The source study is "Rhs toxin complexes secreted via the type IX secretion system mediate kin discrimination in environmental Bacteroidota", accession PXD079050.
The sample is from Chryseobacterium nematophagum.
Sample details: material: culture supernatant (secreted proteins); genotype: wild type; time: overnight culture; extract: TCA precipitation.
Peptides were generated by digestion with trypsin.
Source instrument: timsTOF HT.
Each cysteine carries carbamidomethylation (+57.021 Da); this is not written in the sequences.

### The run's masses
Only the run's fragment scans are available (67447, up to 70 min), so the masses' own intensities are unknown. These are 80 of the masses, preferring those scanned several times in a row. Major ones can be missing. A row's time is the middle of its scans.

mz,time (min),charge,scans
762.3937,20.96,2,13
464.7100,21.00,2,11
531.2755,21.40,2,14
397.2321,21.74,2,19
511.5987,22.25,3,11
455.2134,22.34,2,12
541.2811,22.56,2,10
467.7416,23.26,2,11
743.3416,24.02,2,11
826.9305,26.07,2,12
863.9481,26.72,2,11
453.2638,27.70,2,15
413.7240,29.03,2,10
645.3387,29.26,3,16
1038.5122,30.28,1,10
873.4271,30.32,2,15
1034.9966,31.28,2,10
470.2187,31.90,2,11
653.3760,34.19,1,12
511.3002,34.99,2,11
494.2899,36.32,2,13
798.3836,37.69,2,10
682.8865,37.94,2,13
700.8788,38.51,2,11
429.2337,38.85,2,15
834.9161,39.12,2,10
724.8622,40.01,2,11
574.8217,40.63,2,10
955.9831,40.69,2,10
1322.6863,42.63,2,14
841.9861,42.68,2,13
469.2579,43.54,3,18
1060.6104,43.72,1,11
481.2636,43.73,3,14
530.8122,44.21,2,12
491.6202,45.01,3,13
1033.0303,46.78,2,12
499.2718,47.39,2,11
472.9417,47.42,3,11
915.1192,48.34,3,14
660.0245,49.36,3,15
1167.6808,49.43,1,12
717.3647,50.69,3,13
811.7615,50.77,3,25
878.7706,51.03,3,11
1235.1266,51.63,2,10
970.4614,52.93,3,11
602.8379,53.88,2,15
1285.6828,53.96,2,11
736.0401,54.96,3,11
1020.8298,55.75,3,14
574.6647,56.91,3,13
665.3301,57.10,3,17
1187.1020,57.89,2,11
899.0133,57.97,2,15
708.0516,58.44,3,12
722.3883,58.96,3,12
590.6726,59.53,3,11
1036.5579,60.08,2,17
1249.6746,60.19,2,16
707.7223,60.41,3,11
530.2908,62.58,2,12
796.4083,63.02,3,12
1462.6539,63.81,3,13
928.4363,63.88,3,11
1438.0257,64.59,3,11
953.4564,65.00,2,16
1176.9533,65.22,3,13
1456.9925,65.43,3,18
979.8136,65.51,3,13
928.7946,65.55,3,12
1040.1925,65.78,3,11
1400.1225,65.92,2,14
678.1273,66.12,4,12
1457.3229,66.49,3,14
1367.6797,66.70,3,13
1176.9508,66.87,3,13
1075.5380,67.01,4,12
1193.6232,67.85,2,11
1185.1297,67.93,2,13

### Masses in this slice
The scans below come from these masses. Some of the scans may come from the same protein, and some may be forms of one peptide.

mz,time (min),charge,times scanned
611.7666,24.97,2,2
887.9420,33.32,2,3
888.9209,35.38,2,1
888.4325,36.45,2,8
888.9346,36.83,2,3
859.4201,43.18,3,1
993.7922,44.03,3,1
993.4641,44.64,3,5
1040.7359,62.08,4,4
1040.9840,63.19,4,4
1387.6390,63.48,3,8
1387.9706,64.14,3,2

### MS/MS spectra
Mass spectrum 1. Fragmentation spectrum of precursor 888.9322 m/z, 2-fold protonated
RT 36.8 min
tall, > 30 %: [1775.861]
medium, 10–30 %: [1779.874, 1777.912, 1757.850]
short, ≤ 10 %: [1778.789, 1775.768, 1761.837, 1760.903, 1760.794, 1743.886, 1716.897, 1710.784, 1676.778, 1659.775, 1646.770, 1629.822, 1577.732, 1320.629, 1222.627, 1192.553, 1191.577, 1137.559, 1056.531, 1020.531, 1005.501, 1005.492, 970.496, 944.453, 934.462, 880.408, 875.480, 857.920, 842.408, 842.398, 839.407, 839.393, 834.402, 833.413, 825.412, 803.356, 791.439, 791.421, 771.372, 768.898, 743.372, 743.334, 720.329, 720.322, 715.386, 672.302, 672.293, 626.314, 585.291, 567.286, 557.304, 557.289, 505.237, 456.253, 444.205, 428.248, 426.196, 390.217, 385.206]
Assigned peaks:
y3: 390.217
y4: 505.237
y6: 720.329
y7: 833.413
y8: 934.462
y9: 1005.492
y10: 1191.577
y11: 1320.629
y15: 1676.778
b4: 385.206
b5: 456.253
b6: 585.291
b7: 771.372
b8: 842.408
b10: 1056.531
y15-NH3: 1659.775
b6-H2O: 567.286
a7: 743.372
precursor: 1775.861
Call: VPTSAEWATLNTN(deam)NTR with an M+1 precursor
Posterior probability: 85%
Protein: Fibrobacter succinogenes major paralogous domain-containing protein (D1632_03365, A0A3M7LE72)

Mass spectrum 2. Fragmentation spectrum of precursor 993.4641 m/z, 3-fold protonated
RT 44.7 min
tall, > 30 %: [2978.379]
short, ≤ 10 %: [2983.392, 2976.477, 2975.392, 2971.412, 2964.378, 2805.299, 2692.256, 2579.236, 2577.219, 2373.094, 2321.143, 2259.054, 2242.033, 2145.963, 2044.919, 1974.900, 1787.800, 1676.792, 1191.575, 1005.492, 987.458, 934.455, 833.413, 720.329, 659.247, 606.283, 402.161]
Assigned peaks:
y5: 606.283
y6: 720.329
y7: 833.413
y8: 934.455
y9: 1005.492
y10: 1191.575
y15: 1676.792
y23: 2577.219
y24: 2692.256
b4: 402.161
b6: 659.247
b17: 1787.800
b19: 2044.919
b20: 2145.963
b21: 2259.054
b22: 2373.094
b21-NH3: 2242.033
precursor: 2978.379
Call: TANDPCPSGFRVPTSAEWATLNTNN(deam)TR
Posterior probability: 45%
Also possible: TANDPCPSGFRVPTSAEWATLNTN(deam)NTR (40%)
The peaks do not settle the modification site.
Protein: Fibrobacter succinogenes major paralogous domain-containing protein (D1632_03365, A0A3M7LE72)

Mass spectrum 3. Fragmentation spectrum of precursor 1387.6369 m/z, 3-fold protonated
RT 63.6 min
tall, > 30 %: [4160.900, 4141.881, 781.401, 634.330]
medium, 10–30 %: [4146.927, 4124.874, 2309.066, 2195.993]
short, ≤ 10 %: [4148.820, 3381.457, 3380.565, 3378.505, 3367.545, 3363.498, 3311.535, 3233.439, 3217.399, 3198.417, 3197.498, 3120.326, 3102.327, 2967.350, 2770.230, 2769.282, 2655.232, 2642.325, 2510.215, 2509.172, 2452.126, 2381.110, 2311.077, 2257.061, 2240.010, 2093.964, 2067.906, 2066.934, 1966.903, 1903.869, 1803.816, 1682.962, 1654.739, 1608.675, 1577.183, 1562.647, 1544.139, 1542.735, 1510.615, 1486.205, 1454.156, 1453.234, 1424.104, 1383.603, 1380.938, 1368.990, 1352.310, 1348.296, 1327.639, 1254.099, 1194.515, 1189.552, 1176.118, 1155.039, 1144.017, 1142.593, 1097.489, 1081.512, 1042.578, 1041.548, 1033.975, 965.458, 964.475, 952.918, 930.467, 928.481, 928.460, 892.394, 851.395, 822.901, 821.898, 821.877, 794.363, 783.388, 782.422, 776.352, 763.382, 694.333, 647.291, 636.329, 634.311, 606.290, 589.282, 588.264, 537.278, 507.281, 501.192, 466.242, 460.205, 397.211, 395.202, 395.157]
Assigned peaks:
y3: 395.202
y4: 466.242
y5: 537.278
y6: 634.330
y7: 781.401
y8: 928.460
y9: 1041.548
y10: 1142.593
y14: 1542.735
y16: 1803.816
y17²⁺: 952.918
y18: 2067.906
y19: 2195.993
y20: 2309.066
y20²⁺: 1155.039
y24: 2655.232
y25: 2769.282
y27: 2967.350
y31: 3367.545
b6: 606.290
b8: 794.363
b9: 851.395
b10: 964.475
b12: 1194.515
b21: 2093.964
b22: 2257.061
b30: 3120.326
b31: 3233.439
b32: 3380.565
b8-H2O: 776.352
b22-NH3: 2240.010
b30-H2O: 3102.327
b32-NH3: 3363.498
precursor: 4160.900
Call: SNVGTFSTGLDDPTNFGAALQYTCTNN(deam)GNTLFFPAAGYR
Posterior probability: 70%
Also possible: SNVGTFSTGLDDPTNFGAALQYTCTN(deam)NGNTLFFPAAGYR (10%); SNVGTFSTGLDDPTNFGAALQYTCTNNGN(deam)TLFFPAAGYR (10%)
The peaks do not settle the modification site.
Protein: Fibrobacter succinogenes major paralogous domain-containing protein (D1632_03365, A0A3M7LE72)

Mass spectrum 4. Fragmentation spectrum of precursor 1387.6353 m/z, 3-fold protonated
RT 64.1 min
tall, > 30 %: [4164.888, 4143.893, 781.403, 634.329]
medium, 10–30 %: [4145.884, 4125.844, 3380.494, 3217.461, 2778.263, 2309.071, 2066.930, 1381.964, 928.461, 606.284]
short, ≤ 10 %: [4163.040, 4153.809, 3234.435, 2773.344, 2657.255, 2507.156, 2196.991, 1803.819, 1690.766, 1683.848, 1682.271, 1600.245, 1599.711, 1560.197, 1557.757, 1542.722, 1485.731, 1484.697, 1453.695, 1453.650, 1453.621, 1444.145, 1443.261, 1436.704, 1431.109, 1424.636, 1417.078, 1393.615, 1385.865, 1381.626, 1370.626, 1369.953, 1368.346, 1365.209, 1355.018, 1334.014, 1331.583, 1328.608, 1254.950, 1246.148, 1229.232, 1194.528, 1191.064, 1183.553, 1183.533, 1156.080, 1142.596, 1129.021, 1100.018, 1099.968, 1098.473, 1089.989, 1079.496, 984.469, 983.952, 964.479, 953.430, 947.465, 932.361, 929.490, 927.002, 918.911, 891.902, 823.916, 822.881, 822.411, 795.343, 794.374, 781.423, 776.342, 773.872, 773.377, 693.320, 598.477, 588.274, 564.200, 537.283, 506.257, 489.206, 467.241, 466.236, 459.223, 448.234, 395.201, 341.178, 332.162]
Assigned peaks:
y3: 395.201
y4: 466.236
y5: 537.283
y6: 634.329
y7: 781.403
y8: 928.461
y10: 1142.596
y14: 1542.722
y16: 1803.819
y19²⁺: 1098.473
y20: 2309.071
b5: 459.223
b6: 606.284
b7: 693.320
b8: 794.374
b10: 964.479
b11: 1079.496
b12: 1194.528
b32: 3380.494
y19-NH3²⁺: 1089.989
b6-H2O: 588.274
b8-H2O: 776.342
b10-NH3: 947.465
precursor-H2O³⁺: 1381.626
precursor-NH3³⁺: 1381.964
internal LQYT: 506.257
Call: SNVGTFSTGLDDPTNFGAALQYTCTNN(deam)GNTLFFPAAGYR
Posterior probability: 55%
Also possible: SNVGTFSTGLDDPTNFGAALQYTCTN(deam)NGNTLFFPAAGYR (10%); SNVGTFSTGLDDPTNFGAALQYTCTNNGN(deam)TLFFPAAGYR (10%)
The peaks do not settle the modification site.
Protein: Fibrobacter succinogenes major paralogous domain-containing protein (D1632_03365, A0A3M7LE72), if the peptide is right

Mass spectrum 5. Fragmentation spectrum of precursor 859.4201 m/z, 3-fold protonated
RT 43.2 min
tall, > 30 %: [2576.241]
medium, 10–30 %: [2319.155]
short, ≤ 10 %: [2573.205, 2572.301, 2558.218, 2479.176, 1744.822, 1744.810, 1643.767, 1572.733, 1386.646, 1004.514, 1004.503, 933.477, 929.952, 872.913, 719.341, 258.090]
Assigned peaks:
y6: 719.341
y8: 933.477
y9: 1004.514
y21: 2319.155
y22: 2479.176
b2: 258.090
b13: 1386.646
b14: 1572.733
b15: 1643.767
b16: 1744.810
b16²⁺: 872.913
precursor: 2576.241
Call: PCPSGFRVPTSAEWATLNTNNTR
Posterior probability: 90%
Protein: Fibrobacter succinogenes major paralogous domain-containing protein (D1632_03365, A0A3M7LE72)

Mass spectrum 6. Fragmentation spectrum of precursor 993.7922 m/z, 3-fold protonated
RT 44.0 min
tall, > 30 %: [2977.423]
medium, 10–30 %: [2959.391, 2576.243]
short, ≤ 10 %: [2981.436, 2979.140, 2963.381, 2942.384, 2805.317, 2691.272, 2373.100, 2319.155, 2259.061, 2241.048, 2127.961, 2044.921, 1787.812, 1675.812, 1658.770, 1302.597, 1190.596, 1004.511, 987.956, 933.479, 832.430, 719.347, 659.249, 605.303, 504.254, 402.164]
Relative to scan 5, the neutral mass is about 403.12 Da heavier. Recurring here: that scan's y6, y8 and y9.
Assigned peaks:
y4: 504.254
y5: 605.303
y6: 719.347
y7: 832.430
y8: 933.479
y9: 1004.511
y10: 1190.596
y15: 1675.812
y15-NH3: 1658.770
Call: TAN(deam)DPCPSGFR(cit)VPTSAEWATLNTNNTR
Posterior probability: 90%
Protein: Fibrobacter succinogenes major paralogous domain-containing protein (D1632_03365, A0A3M7LE72)

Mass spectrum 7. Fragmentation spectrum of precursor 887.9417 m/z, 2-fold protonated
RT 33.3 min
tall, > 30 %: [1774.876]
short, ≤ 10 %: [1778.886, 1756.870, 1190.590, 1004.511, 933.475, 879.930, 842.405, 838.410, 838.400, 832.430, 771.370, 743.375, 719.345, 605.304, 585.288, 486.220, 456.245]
Relative to scan 5, this peptide measures about 801.37 Da lighter. Shared peaks include scan 5's y6, y8 and y9. Shifted by that mass: scan 5's b13 to 585.288 (b6 here), b14 to 771.370 (b7 here), b15 to 842.405 (b8 here).
Assigned peaks:
y5: 605.304
y6: 719.345
y7: 832.430
y8: 933.475
y9: 1004.511
y10: 1190.590
y15²⁺: 838.410
b5: 456.245
b6: 585.288
b7: 771.370
b8: 842.405
a7: 743.375
precursor: 1774.876
internal PTSAE: 486.220
Call: VPTSAEWATLNTNNTR
Posterior probability: 99%
Protein: Fibrobacter succinogenes major paralogous domain-containing protein (D1632_03365, A0A3M7LE72)

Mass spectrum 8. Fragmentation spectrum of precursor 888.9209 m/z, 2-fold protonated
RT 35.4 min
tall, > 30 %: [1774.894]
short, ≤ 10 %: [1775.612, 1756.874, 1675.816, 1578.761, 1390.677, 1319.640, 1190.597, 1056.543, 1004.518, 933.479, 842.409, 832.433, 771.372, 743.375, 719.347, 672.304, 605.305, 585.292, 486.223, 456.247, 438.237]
Assigned peaks:
b5: 456.247
b6: 585.292
b7: 771.372
b8: 842.409
b10: 1056.543
b5-H2O: 438.237
a7: 743.375
Call: VPTSAEWATLNTN(deam)NTR(cit)
Posterior probability: 15%
Also possible: VPTSAEWATLNTN(deam)N(deam)TR (15%); VPTSAEWATLNTNN(deam)TR(cit) (15%); VPTSAEWATLN(deam)TNNTR(cit) (10%)
The peaks do not settle the modification site.
Protein: Fibrobacter succinogenes major paralogous domain-containing protein (D1632_03365, A0A3M7LE72), if the peptide is right

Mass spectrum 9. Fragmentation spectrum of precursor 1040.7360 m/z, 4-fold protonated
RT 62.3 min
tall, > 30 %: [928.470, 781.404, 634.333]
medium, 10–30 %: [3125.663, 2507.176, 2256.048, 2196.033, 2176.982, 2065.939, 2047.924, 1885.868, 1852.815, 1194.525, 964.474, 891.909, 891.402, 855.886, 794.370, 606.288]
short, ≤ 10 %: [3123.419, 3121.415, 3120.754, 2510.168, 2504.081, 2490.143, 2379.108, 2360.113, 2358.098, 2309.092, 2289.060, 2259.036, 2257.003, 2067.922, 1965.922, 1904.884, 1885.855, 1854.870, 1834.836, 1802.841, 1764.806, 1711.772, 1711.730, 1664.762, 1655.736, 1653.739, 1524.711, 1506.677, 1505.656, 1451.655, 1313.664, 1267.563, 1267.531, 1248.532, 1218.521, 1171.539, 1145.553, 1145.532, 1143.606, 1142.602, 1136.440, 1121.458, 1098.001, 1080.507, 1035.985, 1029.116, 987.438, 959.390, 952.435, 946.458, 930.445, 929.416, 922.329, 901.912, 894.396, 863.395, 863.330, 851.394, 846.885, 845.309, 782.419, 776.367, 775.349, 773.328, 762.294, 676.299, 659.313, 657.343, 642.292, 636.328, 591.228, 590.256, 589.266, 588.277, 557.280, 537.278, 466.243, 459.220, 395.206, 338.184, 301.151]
Assigned peaks:
y2: 338.184
y3: 395.206
y4: 466.243
y5: 537.278
y6: 634.333
y7: 781.404
y8: 928.470
y10: 1142.602
y12: 1313.664
y12²⁺: 657.343
y16: 1802.841
y16²⁺: 901.912
y17²⁺: 952.435
y19²⁺: 1098.001
y21: 2379.108
y23: 2507.176
b3: 301.151
b5: 459.220
b6: 606.288
b8: 794.370
b9: 851.394
b10: 964.474
b12: 1194.525
b15: 1506.677
b16: 1653.739
b19: 1852.815
b20: 1965.922
b23: 2358.098
y14-NH3: 1524.711
y17-H2O: 1885.868
y19-H2O: 2176.982
y20-H2O²⁺: 1145.532
y23-NH3: 2490.143
b6-H2O: 588.277
b6-NH3: 589.266
b7-NH3: 676.299
b8-H2O: 776.367
b10-H2O: 946.458
b19-H2O: 1834.836
y10 iso1: 1143.606
Call: SNVGTFSTGLDDPTNFGAALQYTCTNNGNTLFFPAAGYR
Posterior probability: 99%
Protein: Fibrobacter succinogenes major paralogous domain-containing protein (D1632_03365, A0A3M7LE72)

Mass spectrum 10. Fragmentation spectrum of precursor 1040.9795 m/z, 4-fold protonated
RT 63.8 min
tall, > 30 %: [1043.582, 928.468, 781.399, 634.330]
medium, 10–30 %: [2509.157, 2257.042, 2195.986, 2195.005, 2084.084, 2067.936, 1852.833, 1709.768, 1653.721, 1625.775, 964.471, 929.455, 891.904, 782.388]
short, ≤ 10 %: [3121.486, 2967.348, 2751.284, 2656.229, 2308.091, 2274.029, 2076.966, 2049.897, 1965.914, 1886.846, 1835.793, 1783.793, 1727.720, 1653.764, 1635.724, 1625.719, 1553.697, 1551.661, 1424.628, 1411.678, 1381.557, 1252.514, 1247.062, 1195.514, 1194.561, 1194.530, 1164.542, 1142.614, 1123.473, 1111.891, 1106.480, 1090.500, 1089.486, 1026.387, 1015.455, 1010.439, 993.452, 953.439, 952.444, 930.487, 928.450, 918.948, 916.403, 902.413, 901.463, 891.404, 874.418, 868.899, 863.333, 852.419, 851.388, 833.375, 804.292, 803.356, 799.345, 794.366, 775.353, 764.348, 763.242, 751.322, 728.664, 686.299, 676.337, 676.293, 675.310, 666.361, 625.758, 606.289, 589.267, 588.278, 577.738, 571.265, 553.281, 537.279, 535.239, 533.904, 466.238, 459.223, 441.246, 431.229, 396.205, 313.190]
Compared with scan 9, the neutral mass is about 0.97 Da heavier. The peaks in common include scan 9's b19, b20, y4, y5, y6, y7, y8 and y10. Shifted by that mass, divided by the ion's charge: that scan's y16²⁺ to 902.413.
Assigned peaks:
y4: 466.238
y5: 537.279
y6: 634.330
y7: 781.399
y8: 928.468
y10: 1142.614
y16²⁺: 902.413
y18: 2067.936
y19: 2195.986
y27: 2967.348
b5: 459.223
b6: 606.289
b8: 794.366
b9: 851.388
b10: 964.471
b12: 1194.530
b16: 1653.721
b19: 1852.833
b20: 1965.914
b22: 2257.042
y13-NH3: 1411.678
y15-H2O: 1625.775
y17-H2O: 1886.846
y18-H2O: 2049.897
y19-H2O²⁺: 1089.486
y25-H2O: 2751.284
b6-H2O: 588.278
b6-NH3: 589.267
b7-H2O: 675.310
b7-NH3: 676.293
b9-H2O: 833.375
b16-H2O: 1635.724
b19-NH3: 1835.793
b21-NH3: 2076.966
internal ALQ: 313.190
Call: SNVGTFSTGLDDPTNFGAALQYTCTNN(deam)GNTLFFPAAGYR
Posterior probability: 65%
Also possible: SNVGTFSTGLDDPTNFGAALQYTCTN(deam)NGNTLFFPAAGYR (10%); SNVGTFSTGLDDPTNFGAALQYTCTNNGN(deam)TLFFPAAGYR (10%)
The peaks do not settle the modification site.
Protein: Fibrobacter succinogenes major paralogous domain-containing protein (D1632_03365, A0A3M7LE72)

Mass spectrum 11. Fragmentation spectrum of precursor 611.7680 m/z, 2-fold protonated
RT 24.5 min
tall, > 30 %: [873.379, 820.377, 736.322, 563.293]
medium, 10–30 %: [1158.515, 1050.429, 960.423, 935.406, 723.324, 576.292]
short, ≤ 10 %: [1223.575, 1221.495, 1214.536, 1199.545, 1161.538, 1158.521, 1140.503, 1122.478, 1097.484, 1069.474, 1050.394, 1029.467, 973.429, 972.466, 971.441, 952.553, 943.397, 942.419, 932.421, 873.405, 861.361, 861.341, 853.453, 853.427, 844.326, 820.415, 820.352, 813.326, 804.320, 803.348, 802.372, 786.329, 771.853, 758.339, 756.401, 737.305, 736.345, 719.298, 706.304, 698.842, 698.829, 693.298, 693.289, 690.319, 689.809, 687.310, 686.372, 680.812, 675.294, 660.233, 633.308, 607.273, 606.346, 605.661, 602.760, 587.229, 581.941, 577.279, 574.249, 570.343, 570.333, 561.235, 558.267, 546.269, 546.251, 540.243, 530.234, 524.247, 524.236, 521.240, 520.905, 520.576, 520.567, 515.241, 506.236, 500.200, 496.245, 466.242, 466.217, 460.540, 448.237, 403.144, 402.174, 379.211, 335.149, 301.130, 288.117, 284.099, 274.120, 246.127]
Assigned peaks:
y3: 379.211
y4: 466.242
y5: 563.293
y6: 723.324
y7: 820.377
y8: 935.406
y9: 1050.429
y10²⁺: 561.235
b3: 288.117
b4: 403.144
b5: 500.200
b6: 660.233
b8: 844.326
y4-H2O: 448.237
y5-NH3: 546.269
y6-NH3: 706.304
y7-H2O: 802.372
y7-NH3: 803.348
y7-NH3²⁺: 402.174
precursor-H2O²⁺: 602.760
Call: TAN(deam)DPCPSGFR
Posterior probability: 99%
Protein: Fibrobacter succinogenes major paralogous domain-containing protein (D1632_03365, A0A3M7LE72)

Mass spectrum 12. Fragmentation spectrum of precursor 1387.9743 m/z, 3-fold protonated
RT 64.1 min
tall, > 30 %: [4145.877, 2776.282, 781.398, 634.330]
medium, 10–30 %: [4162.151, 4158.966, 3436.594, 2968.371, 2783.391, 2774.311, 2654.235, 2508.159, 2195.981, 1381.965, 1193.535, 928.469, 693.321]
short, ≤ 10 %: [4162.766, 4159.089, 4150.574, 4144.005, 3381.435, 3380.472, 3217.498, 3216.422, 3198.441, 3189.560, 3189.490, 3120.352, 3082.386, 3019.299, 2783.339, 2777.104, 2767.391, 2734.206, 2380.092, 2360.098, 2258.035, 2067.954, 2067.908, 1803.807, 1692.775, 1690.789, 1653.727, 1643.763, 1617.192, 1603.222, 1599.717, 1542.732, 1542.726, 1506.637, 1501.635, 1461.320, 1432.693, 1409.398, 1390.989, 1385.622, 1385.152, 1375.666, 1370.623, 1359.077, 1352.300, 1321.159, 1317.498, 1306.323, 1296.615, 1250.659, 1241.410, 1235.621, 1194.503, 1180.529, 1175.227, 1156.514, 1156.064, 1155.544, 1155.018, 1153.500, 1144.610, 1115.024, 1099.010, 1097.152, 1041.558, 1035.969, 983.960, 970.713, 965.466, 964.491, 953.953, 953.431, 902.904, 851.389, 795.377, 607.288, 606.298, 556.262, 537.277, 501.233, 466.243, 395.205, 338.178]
Assigned peaks:
y2: 338.178
y3: 395.205
y4: 466.243
y5: 537.277
y6: 634.330
y7: 781.398
y8: 928.469
y9: 1041.558
y14: 1542.732
y15: 1643.763
y16: 1803.807
y18: 2067.908
y19: 2195.981
y20²⁺: 1155.018
y21: 2380.092
y23: 2508.159
y25²⁺: 1385.152
y28: 3082.386
b6: 606.298
b7: 693.321
b9: 851.389
b10: 964.491
b16: 1653.727
b29: 3019.299
b30: 3120.352
b32: 3380.472
y12-NH3: 1296.615
b17-H2O: 1692.775
b31-NH3: 3216.422
precursor-NH3³⁺: 1381.965
Call: SNVGTFSTGLDDPTNFGAALQYTCTNN(deam)GNTLFFPAAGYR with an M+1 precursor
Posterior probability: 45%
Also possible: SNVGTFSTGLDDPTN(deam)FGAALQYTCTNN(deam)GNTLFFPAAGYR (30%); SNVGTFSTGLDDPTN(deam)FGAALQYTCTN(deam)NGNTLFFPAAGYR (5%)
Protein: Fibrobacter succinogenes major paralogous domain-containing protein (D1632_03365, A0A3M7LE72), if the peptide is right

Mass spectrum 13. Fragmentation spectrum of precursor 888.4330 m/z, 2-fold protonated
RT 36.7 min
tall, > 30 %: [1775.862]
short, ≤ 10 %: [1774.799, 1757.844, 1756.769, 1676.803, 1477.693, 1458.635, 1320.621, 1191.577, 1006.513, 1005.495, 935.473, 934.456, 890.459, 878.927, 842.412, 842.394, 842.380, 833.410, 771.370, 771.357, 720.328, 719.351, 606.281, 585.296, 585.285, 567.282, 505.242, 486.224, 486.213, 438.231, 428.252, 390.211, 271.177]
Compared with scan 7, this peptide measures about 0.98 Da heavier. Shared peaks include scan 7's b6, b7 and b8. Moved by the same mass: scan 7's y5 to 606.281, y6 to 720.328, y7 to 833.410, y8 to 934.456, y9 to 1005.495.
Assigned peaks:
y3: 390.211
y4: 505.242
y5: 606.281
y6: 720.328
y7: 833.410
y8: 934.456
y9: 1005.495
y10: 1191.577
y11: 1320.621
y15: 1676.803
b6: 585.285
b7: 771.370
b8: 842.412
b5-H2O: 438.231
b6-H2O: 567.282
precursor: 1775.862
internal PTSAE: 486.224
Call: VPTSAEWATLNTN(deam)NTR
Posterior probability: 90%
Protein: Fibrobacter succinogenes major paralogous domain-containing protein (D1632_03365, A0A3M7LE72)

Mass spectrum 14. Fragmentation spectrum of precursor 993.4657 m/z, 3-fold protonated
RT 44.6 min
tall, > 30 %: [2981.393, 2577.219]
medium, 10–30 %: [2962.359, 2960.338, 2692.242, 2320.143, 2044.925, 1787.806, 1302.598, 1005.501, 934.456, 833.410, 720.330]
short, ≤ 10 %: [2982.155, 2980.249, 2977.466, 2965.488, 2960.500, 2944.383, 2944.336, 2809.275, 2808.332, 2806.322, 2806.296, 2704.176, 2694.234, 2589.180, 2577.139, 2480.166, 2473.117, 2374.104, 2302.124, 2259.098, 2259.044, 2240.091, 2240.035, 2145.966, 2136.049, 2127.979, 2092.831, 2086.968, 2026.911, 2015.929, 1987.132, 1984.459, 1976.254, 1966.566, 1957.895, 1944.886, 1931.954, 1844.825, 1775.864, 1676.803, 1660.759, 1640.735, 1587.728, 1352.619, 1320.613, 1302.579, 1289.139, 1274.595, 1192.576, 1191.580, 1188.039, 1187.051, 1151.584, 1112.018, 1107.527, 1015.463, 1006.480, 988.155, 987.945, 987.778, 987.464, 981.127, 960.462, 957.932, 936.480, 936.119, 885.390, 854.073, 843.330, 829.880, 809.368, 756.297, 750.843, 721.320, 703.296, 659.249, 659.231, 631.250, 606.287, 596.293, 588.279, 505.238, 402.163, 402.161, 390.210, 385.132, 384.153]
Against scan 13, this peptide measures about 1202.52 Da heavier. Recurring here: scan 13's y5, y6, y7, y8, y9, y10, y11 and y15. Moved by the same mass: that scan's b6 to 1787.806 (b17 here), b8 to 2044.925 (b19 here).
Assigned peaks:
y3: 390.210
y4: 505.238
y5: 606.287
y6: 720.330
y7: 833.410
y8: 934.456
y9: 1005.501
y10: 1191.580
y10²⁺: 596.293
y11: 1320.613
y15: 1676.803
y16: 1775.864
y17: 1931.954
y19: 2136.049
y21: 2320.143
y22: 2480.166
y23: 2577.219
y24: 2692.242
y25: 2806.296
b4: 402.161
b6: 659.249
b7: 756.297
b8: 843.330
b12: 1302.598
b14²⁺: 750.843
b15: 1587.728
b16²⁺: 829.880
b17: 1787.806
b19: 2044.925
b20: 2145.966
b21: 2259.044
b22²⁺: 1187.051
b24: 2589.180
y5-H2O: 588.279
y6-NH3: 703.296
y21-H2O: 2302.124
y21-H2O²⁺: 1151.584
b4-H2O: 384.153
b4-NH3: 385.132
b16-H2O: 1640.735
b17-H2O²⁺: 885.390
b19-H2O: 2026.911
b20-H2O: 2127.979
a6: 631.250
a12: 1274.595
precursor-H2O³⁺: 987.464
precursor-NH3³⁺: 987.778
y10 iso1: 1192.576
Call: TANDPCPSGFRVPTSAEWATLNTN(deam)NTR
Posterior probability: 90%
Also possible: TANDPCPSGFRVPTSAEWATLNTNN(deam)TR (5%)
The peaks do not settle the modification site.
Protein: Fibrobacter succinogenes major paralogous domain-containing protein (D1632_03365, A0A3M7LE72)

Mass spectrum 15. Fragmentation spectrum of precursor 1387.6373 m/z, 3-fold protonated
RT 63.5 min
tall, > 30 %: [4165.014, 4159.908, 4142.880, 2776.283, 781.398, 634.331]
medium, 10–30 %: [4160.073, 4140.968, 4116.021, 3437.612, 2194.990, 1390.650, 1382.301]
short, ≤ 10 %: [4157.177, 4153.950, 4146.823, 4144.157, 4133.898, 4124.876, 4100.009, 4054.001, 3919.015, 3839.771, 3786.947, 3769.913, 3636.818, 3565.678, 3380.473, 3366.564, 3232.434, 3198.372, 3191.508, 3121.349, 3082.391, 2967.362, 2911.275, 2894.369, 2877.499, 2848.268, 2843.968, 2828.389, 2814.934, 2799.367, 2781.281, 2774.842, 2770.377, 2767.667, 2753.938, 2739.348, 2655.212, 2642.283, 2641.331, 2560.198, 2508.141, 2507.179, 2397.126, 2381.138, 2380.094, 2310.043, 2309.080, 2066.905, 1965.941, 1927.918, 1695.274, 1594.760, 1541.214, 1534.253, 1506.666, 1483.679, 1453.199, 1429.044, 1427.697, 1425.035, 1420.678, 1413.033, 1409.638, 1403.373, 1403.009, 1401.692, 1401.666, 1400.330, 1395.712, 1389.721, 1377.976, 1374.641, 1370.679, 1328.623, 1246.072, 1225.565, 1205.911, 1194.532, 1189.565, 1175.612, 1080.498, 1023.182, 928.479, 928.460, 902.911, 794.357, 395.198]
Assigned peaks:
y3: 395.198
y6: 634.331
y7: 781.398
y8: 928.460
y13: 1427.697
y18: 2066.905
y19: 2194.990
y22²⁺: 1225.565
y23: 2507.179
y27²⁺: 1483.679
y28²⁺: 1541.214
y31: 3366.564
b8: 794.357
b12: 1194.532
b15: 1506.666
b20: 1965.941
b31: 3232.434
b14-H2O: 1374.641
precursor: 4159.908
Call: SNVGTFSTGLDDPTNFGAALQYTCTNNGNTLFFPAAGYR with an M+1 precursor
Posterior probability: 70%
Also possible: SNVGTFSTGLDDPTNFGAALQ(deam)YTCTNNGNTLFFPAAGYR (10%)
The extra dalton could be deamidation or an isotope peak.
Protein: Fibrobacter succinogenes major paralogous domain-containing protein (D1632_03365, A0A3M7LE72)

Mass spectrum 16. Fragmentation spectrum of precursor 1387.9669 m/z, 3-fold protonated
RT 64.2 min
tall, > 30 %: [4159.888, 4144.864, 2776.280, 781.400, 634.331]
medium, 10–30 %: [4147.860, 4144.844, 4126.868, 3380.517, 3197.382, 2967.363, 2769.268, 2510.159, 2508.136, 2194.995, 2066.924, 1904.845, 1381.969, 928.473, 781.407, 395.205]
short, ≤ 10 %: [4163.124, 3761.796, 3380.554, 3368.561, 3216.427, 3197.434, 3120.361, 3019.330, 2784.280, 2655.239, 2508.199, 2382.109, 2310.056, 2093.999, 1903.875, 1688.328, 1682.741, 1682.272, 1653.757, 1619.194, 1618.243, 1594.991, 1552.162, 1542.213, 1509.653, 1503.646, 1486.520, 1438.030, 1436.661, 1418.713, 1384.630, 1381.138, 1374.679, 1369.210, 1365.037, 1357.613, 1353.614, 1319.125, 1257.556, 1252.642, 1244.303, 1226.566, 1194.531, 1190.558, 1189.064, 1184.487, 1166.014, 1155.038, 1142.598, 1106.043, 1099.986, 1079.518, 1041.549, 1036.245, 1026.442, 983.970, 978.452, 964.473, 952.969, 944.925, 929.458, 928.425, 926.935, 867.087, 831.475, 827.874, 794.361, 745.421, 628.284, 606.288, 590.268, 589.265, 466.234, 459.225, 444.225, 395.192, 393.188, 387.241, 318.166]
Assigned peaks:
y3: 395.205
y4: 466.234
y6: 634.331
y7: 781.400
y8: 928.473
y9: 1041.549
y10: 1142.598
y17: 1903.875
y18: 2066.924
y20²⁺: 1155.038
y21²⁺: 1190.558
y23: 2508.136
y24: 2655.239
y25: 2769.268
y27: 2967.363
y29: 3197.434
b5: 459.225
b6: 606.288
b8: 794.361
b10: 964.473
b11: 1079.518
b12: 1194.531
b16: 1653.757
b29: 3019.330
b30: 3120.361
b32: 3380.517
y24-H2O²⁺: 1319.125
b6-NH3: 589.265
b31-NH3: 3216.427
precursor-NH3³⁺: 1381.969
b6-NH3 iso1: 590.268
Call: SNVGTFSTGLDDPTNFGAALQ(deam)YTCTNNGNTLFFPAAGYR with an M+1 precursor
Posterior probability: 70%
Also possible: SNVGTFSTGLDDPTN(deam)FGAALQYTCTNNGNTLFFPAAGYR with an M+1 precursor (10%); SNVGTFSTGLDDPTN(deam)FGAALQ(deam)YTCTNNGNTLFFPAAGYR (5%)
The extra dalton could be deamidation or an isotope peak.
Protein: Fibrobacter succinogenes major paralogous domain-containing protein (D1632_03365, A0A3M7LE72)

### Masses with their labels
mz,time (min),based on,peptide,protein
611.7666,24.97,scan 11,TAN(deam)DPCPSGFR,Fibrobacter succinogenes major paralogous domain-containing protein (A0A3M7LE72)
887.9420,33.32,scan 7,VPTSAEWATLNTNNTR,Fibrobacter succinogenes major paralogous domain-containing protein (A0A3M7LE72)
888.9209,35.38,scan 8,VPTSAEWATLNTN(deam)NTR(cit) (only a guess),"Fibrobacter succinogenes major paralogous domain-containing protein (A0A3M7LE72), if the peptide is right"
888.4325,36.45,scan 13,VPTSAEWATLNTN(deam)NTR,Fibrobacter succinogenes major paralogous domain-containing protein (A0A3M7LE72)
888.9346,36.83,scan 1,VPTSAEWATLNTN(deam)NTR with an M+1 precursor,Fibrobacter succinogenes major paralogous domain-containing protein (A0A3M7LE72)
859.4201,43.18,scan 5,PCPSGFRVPTSAEWATLNTNNTR,Fibrobacter succinogenes major paralogous domain-containing protein (A0A3M7LE72)
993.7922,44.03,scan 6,TAN(deam)DPCPSGFR(cit)VPTSAEWATLNTNNTR,Fibrobacter succinogenes major paralogous domain-containing protein (A0A3M7LE72)
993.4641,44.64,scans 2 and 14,TANDPCPSGFRVPTSAEWATLNTN(deam)NTR (site uncertain),Fibrobacter succinogenes major paralogous domain-containing protein (A0A3M7LE72)
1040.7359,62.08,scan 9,SNVGTFSTGLDDPTNFGAALQYTCTNNGNTLFFPAAGYR,Fibrobacter succinogenes major paralogous domain-containing protein (A0A3M7LE72)
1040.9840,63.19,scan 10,SNVGTFSTGLDDPTNFGAALQYTCTNN(deam)GNTLFFPAAGYR (site uncertain),Fibrobacter succinogenes major paralogous domain-containing protein (A0A3M7LE72)
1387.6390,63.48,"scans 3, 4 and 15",SNVGTFSTGLDDPTNFGAALQYTCTNN(deam)GNTLFFPAAGYR (site uncertain),Fibrobacter succinogenes major paralogous domain-containing protein (A0A3M7LE72)
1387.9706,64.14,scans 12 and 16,SNVGTFSTGLDDPTNFGAALQ(deam)YTCTNNGNTLFFPAAGYR with an M+1 precursor (uncertain),Fibrobacter succinogenes major paralogous domain-containing protein (A0A3M7LE72)

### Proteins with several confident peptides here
- Scans 1, 2, 3, 5, 6, 7, 9, 10, 11, 13, 14, 15 and 16: 5 peptides of Fibrobacter succinogenes major paralogous domain-containing protein (D1632_03365, A0A3M7LE72). These scans cover residues 330-395 of its 454 residues. Scans 4, 8 and 12 may belong here too.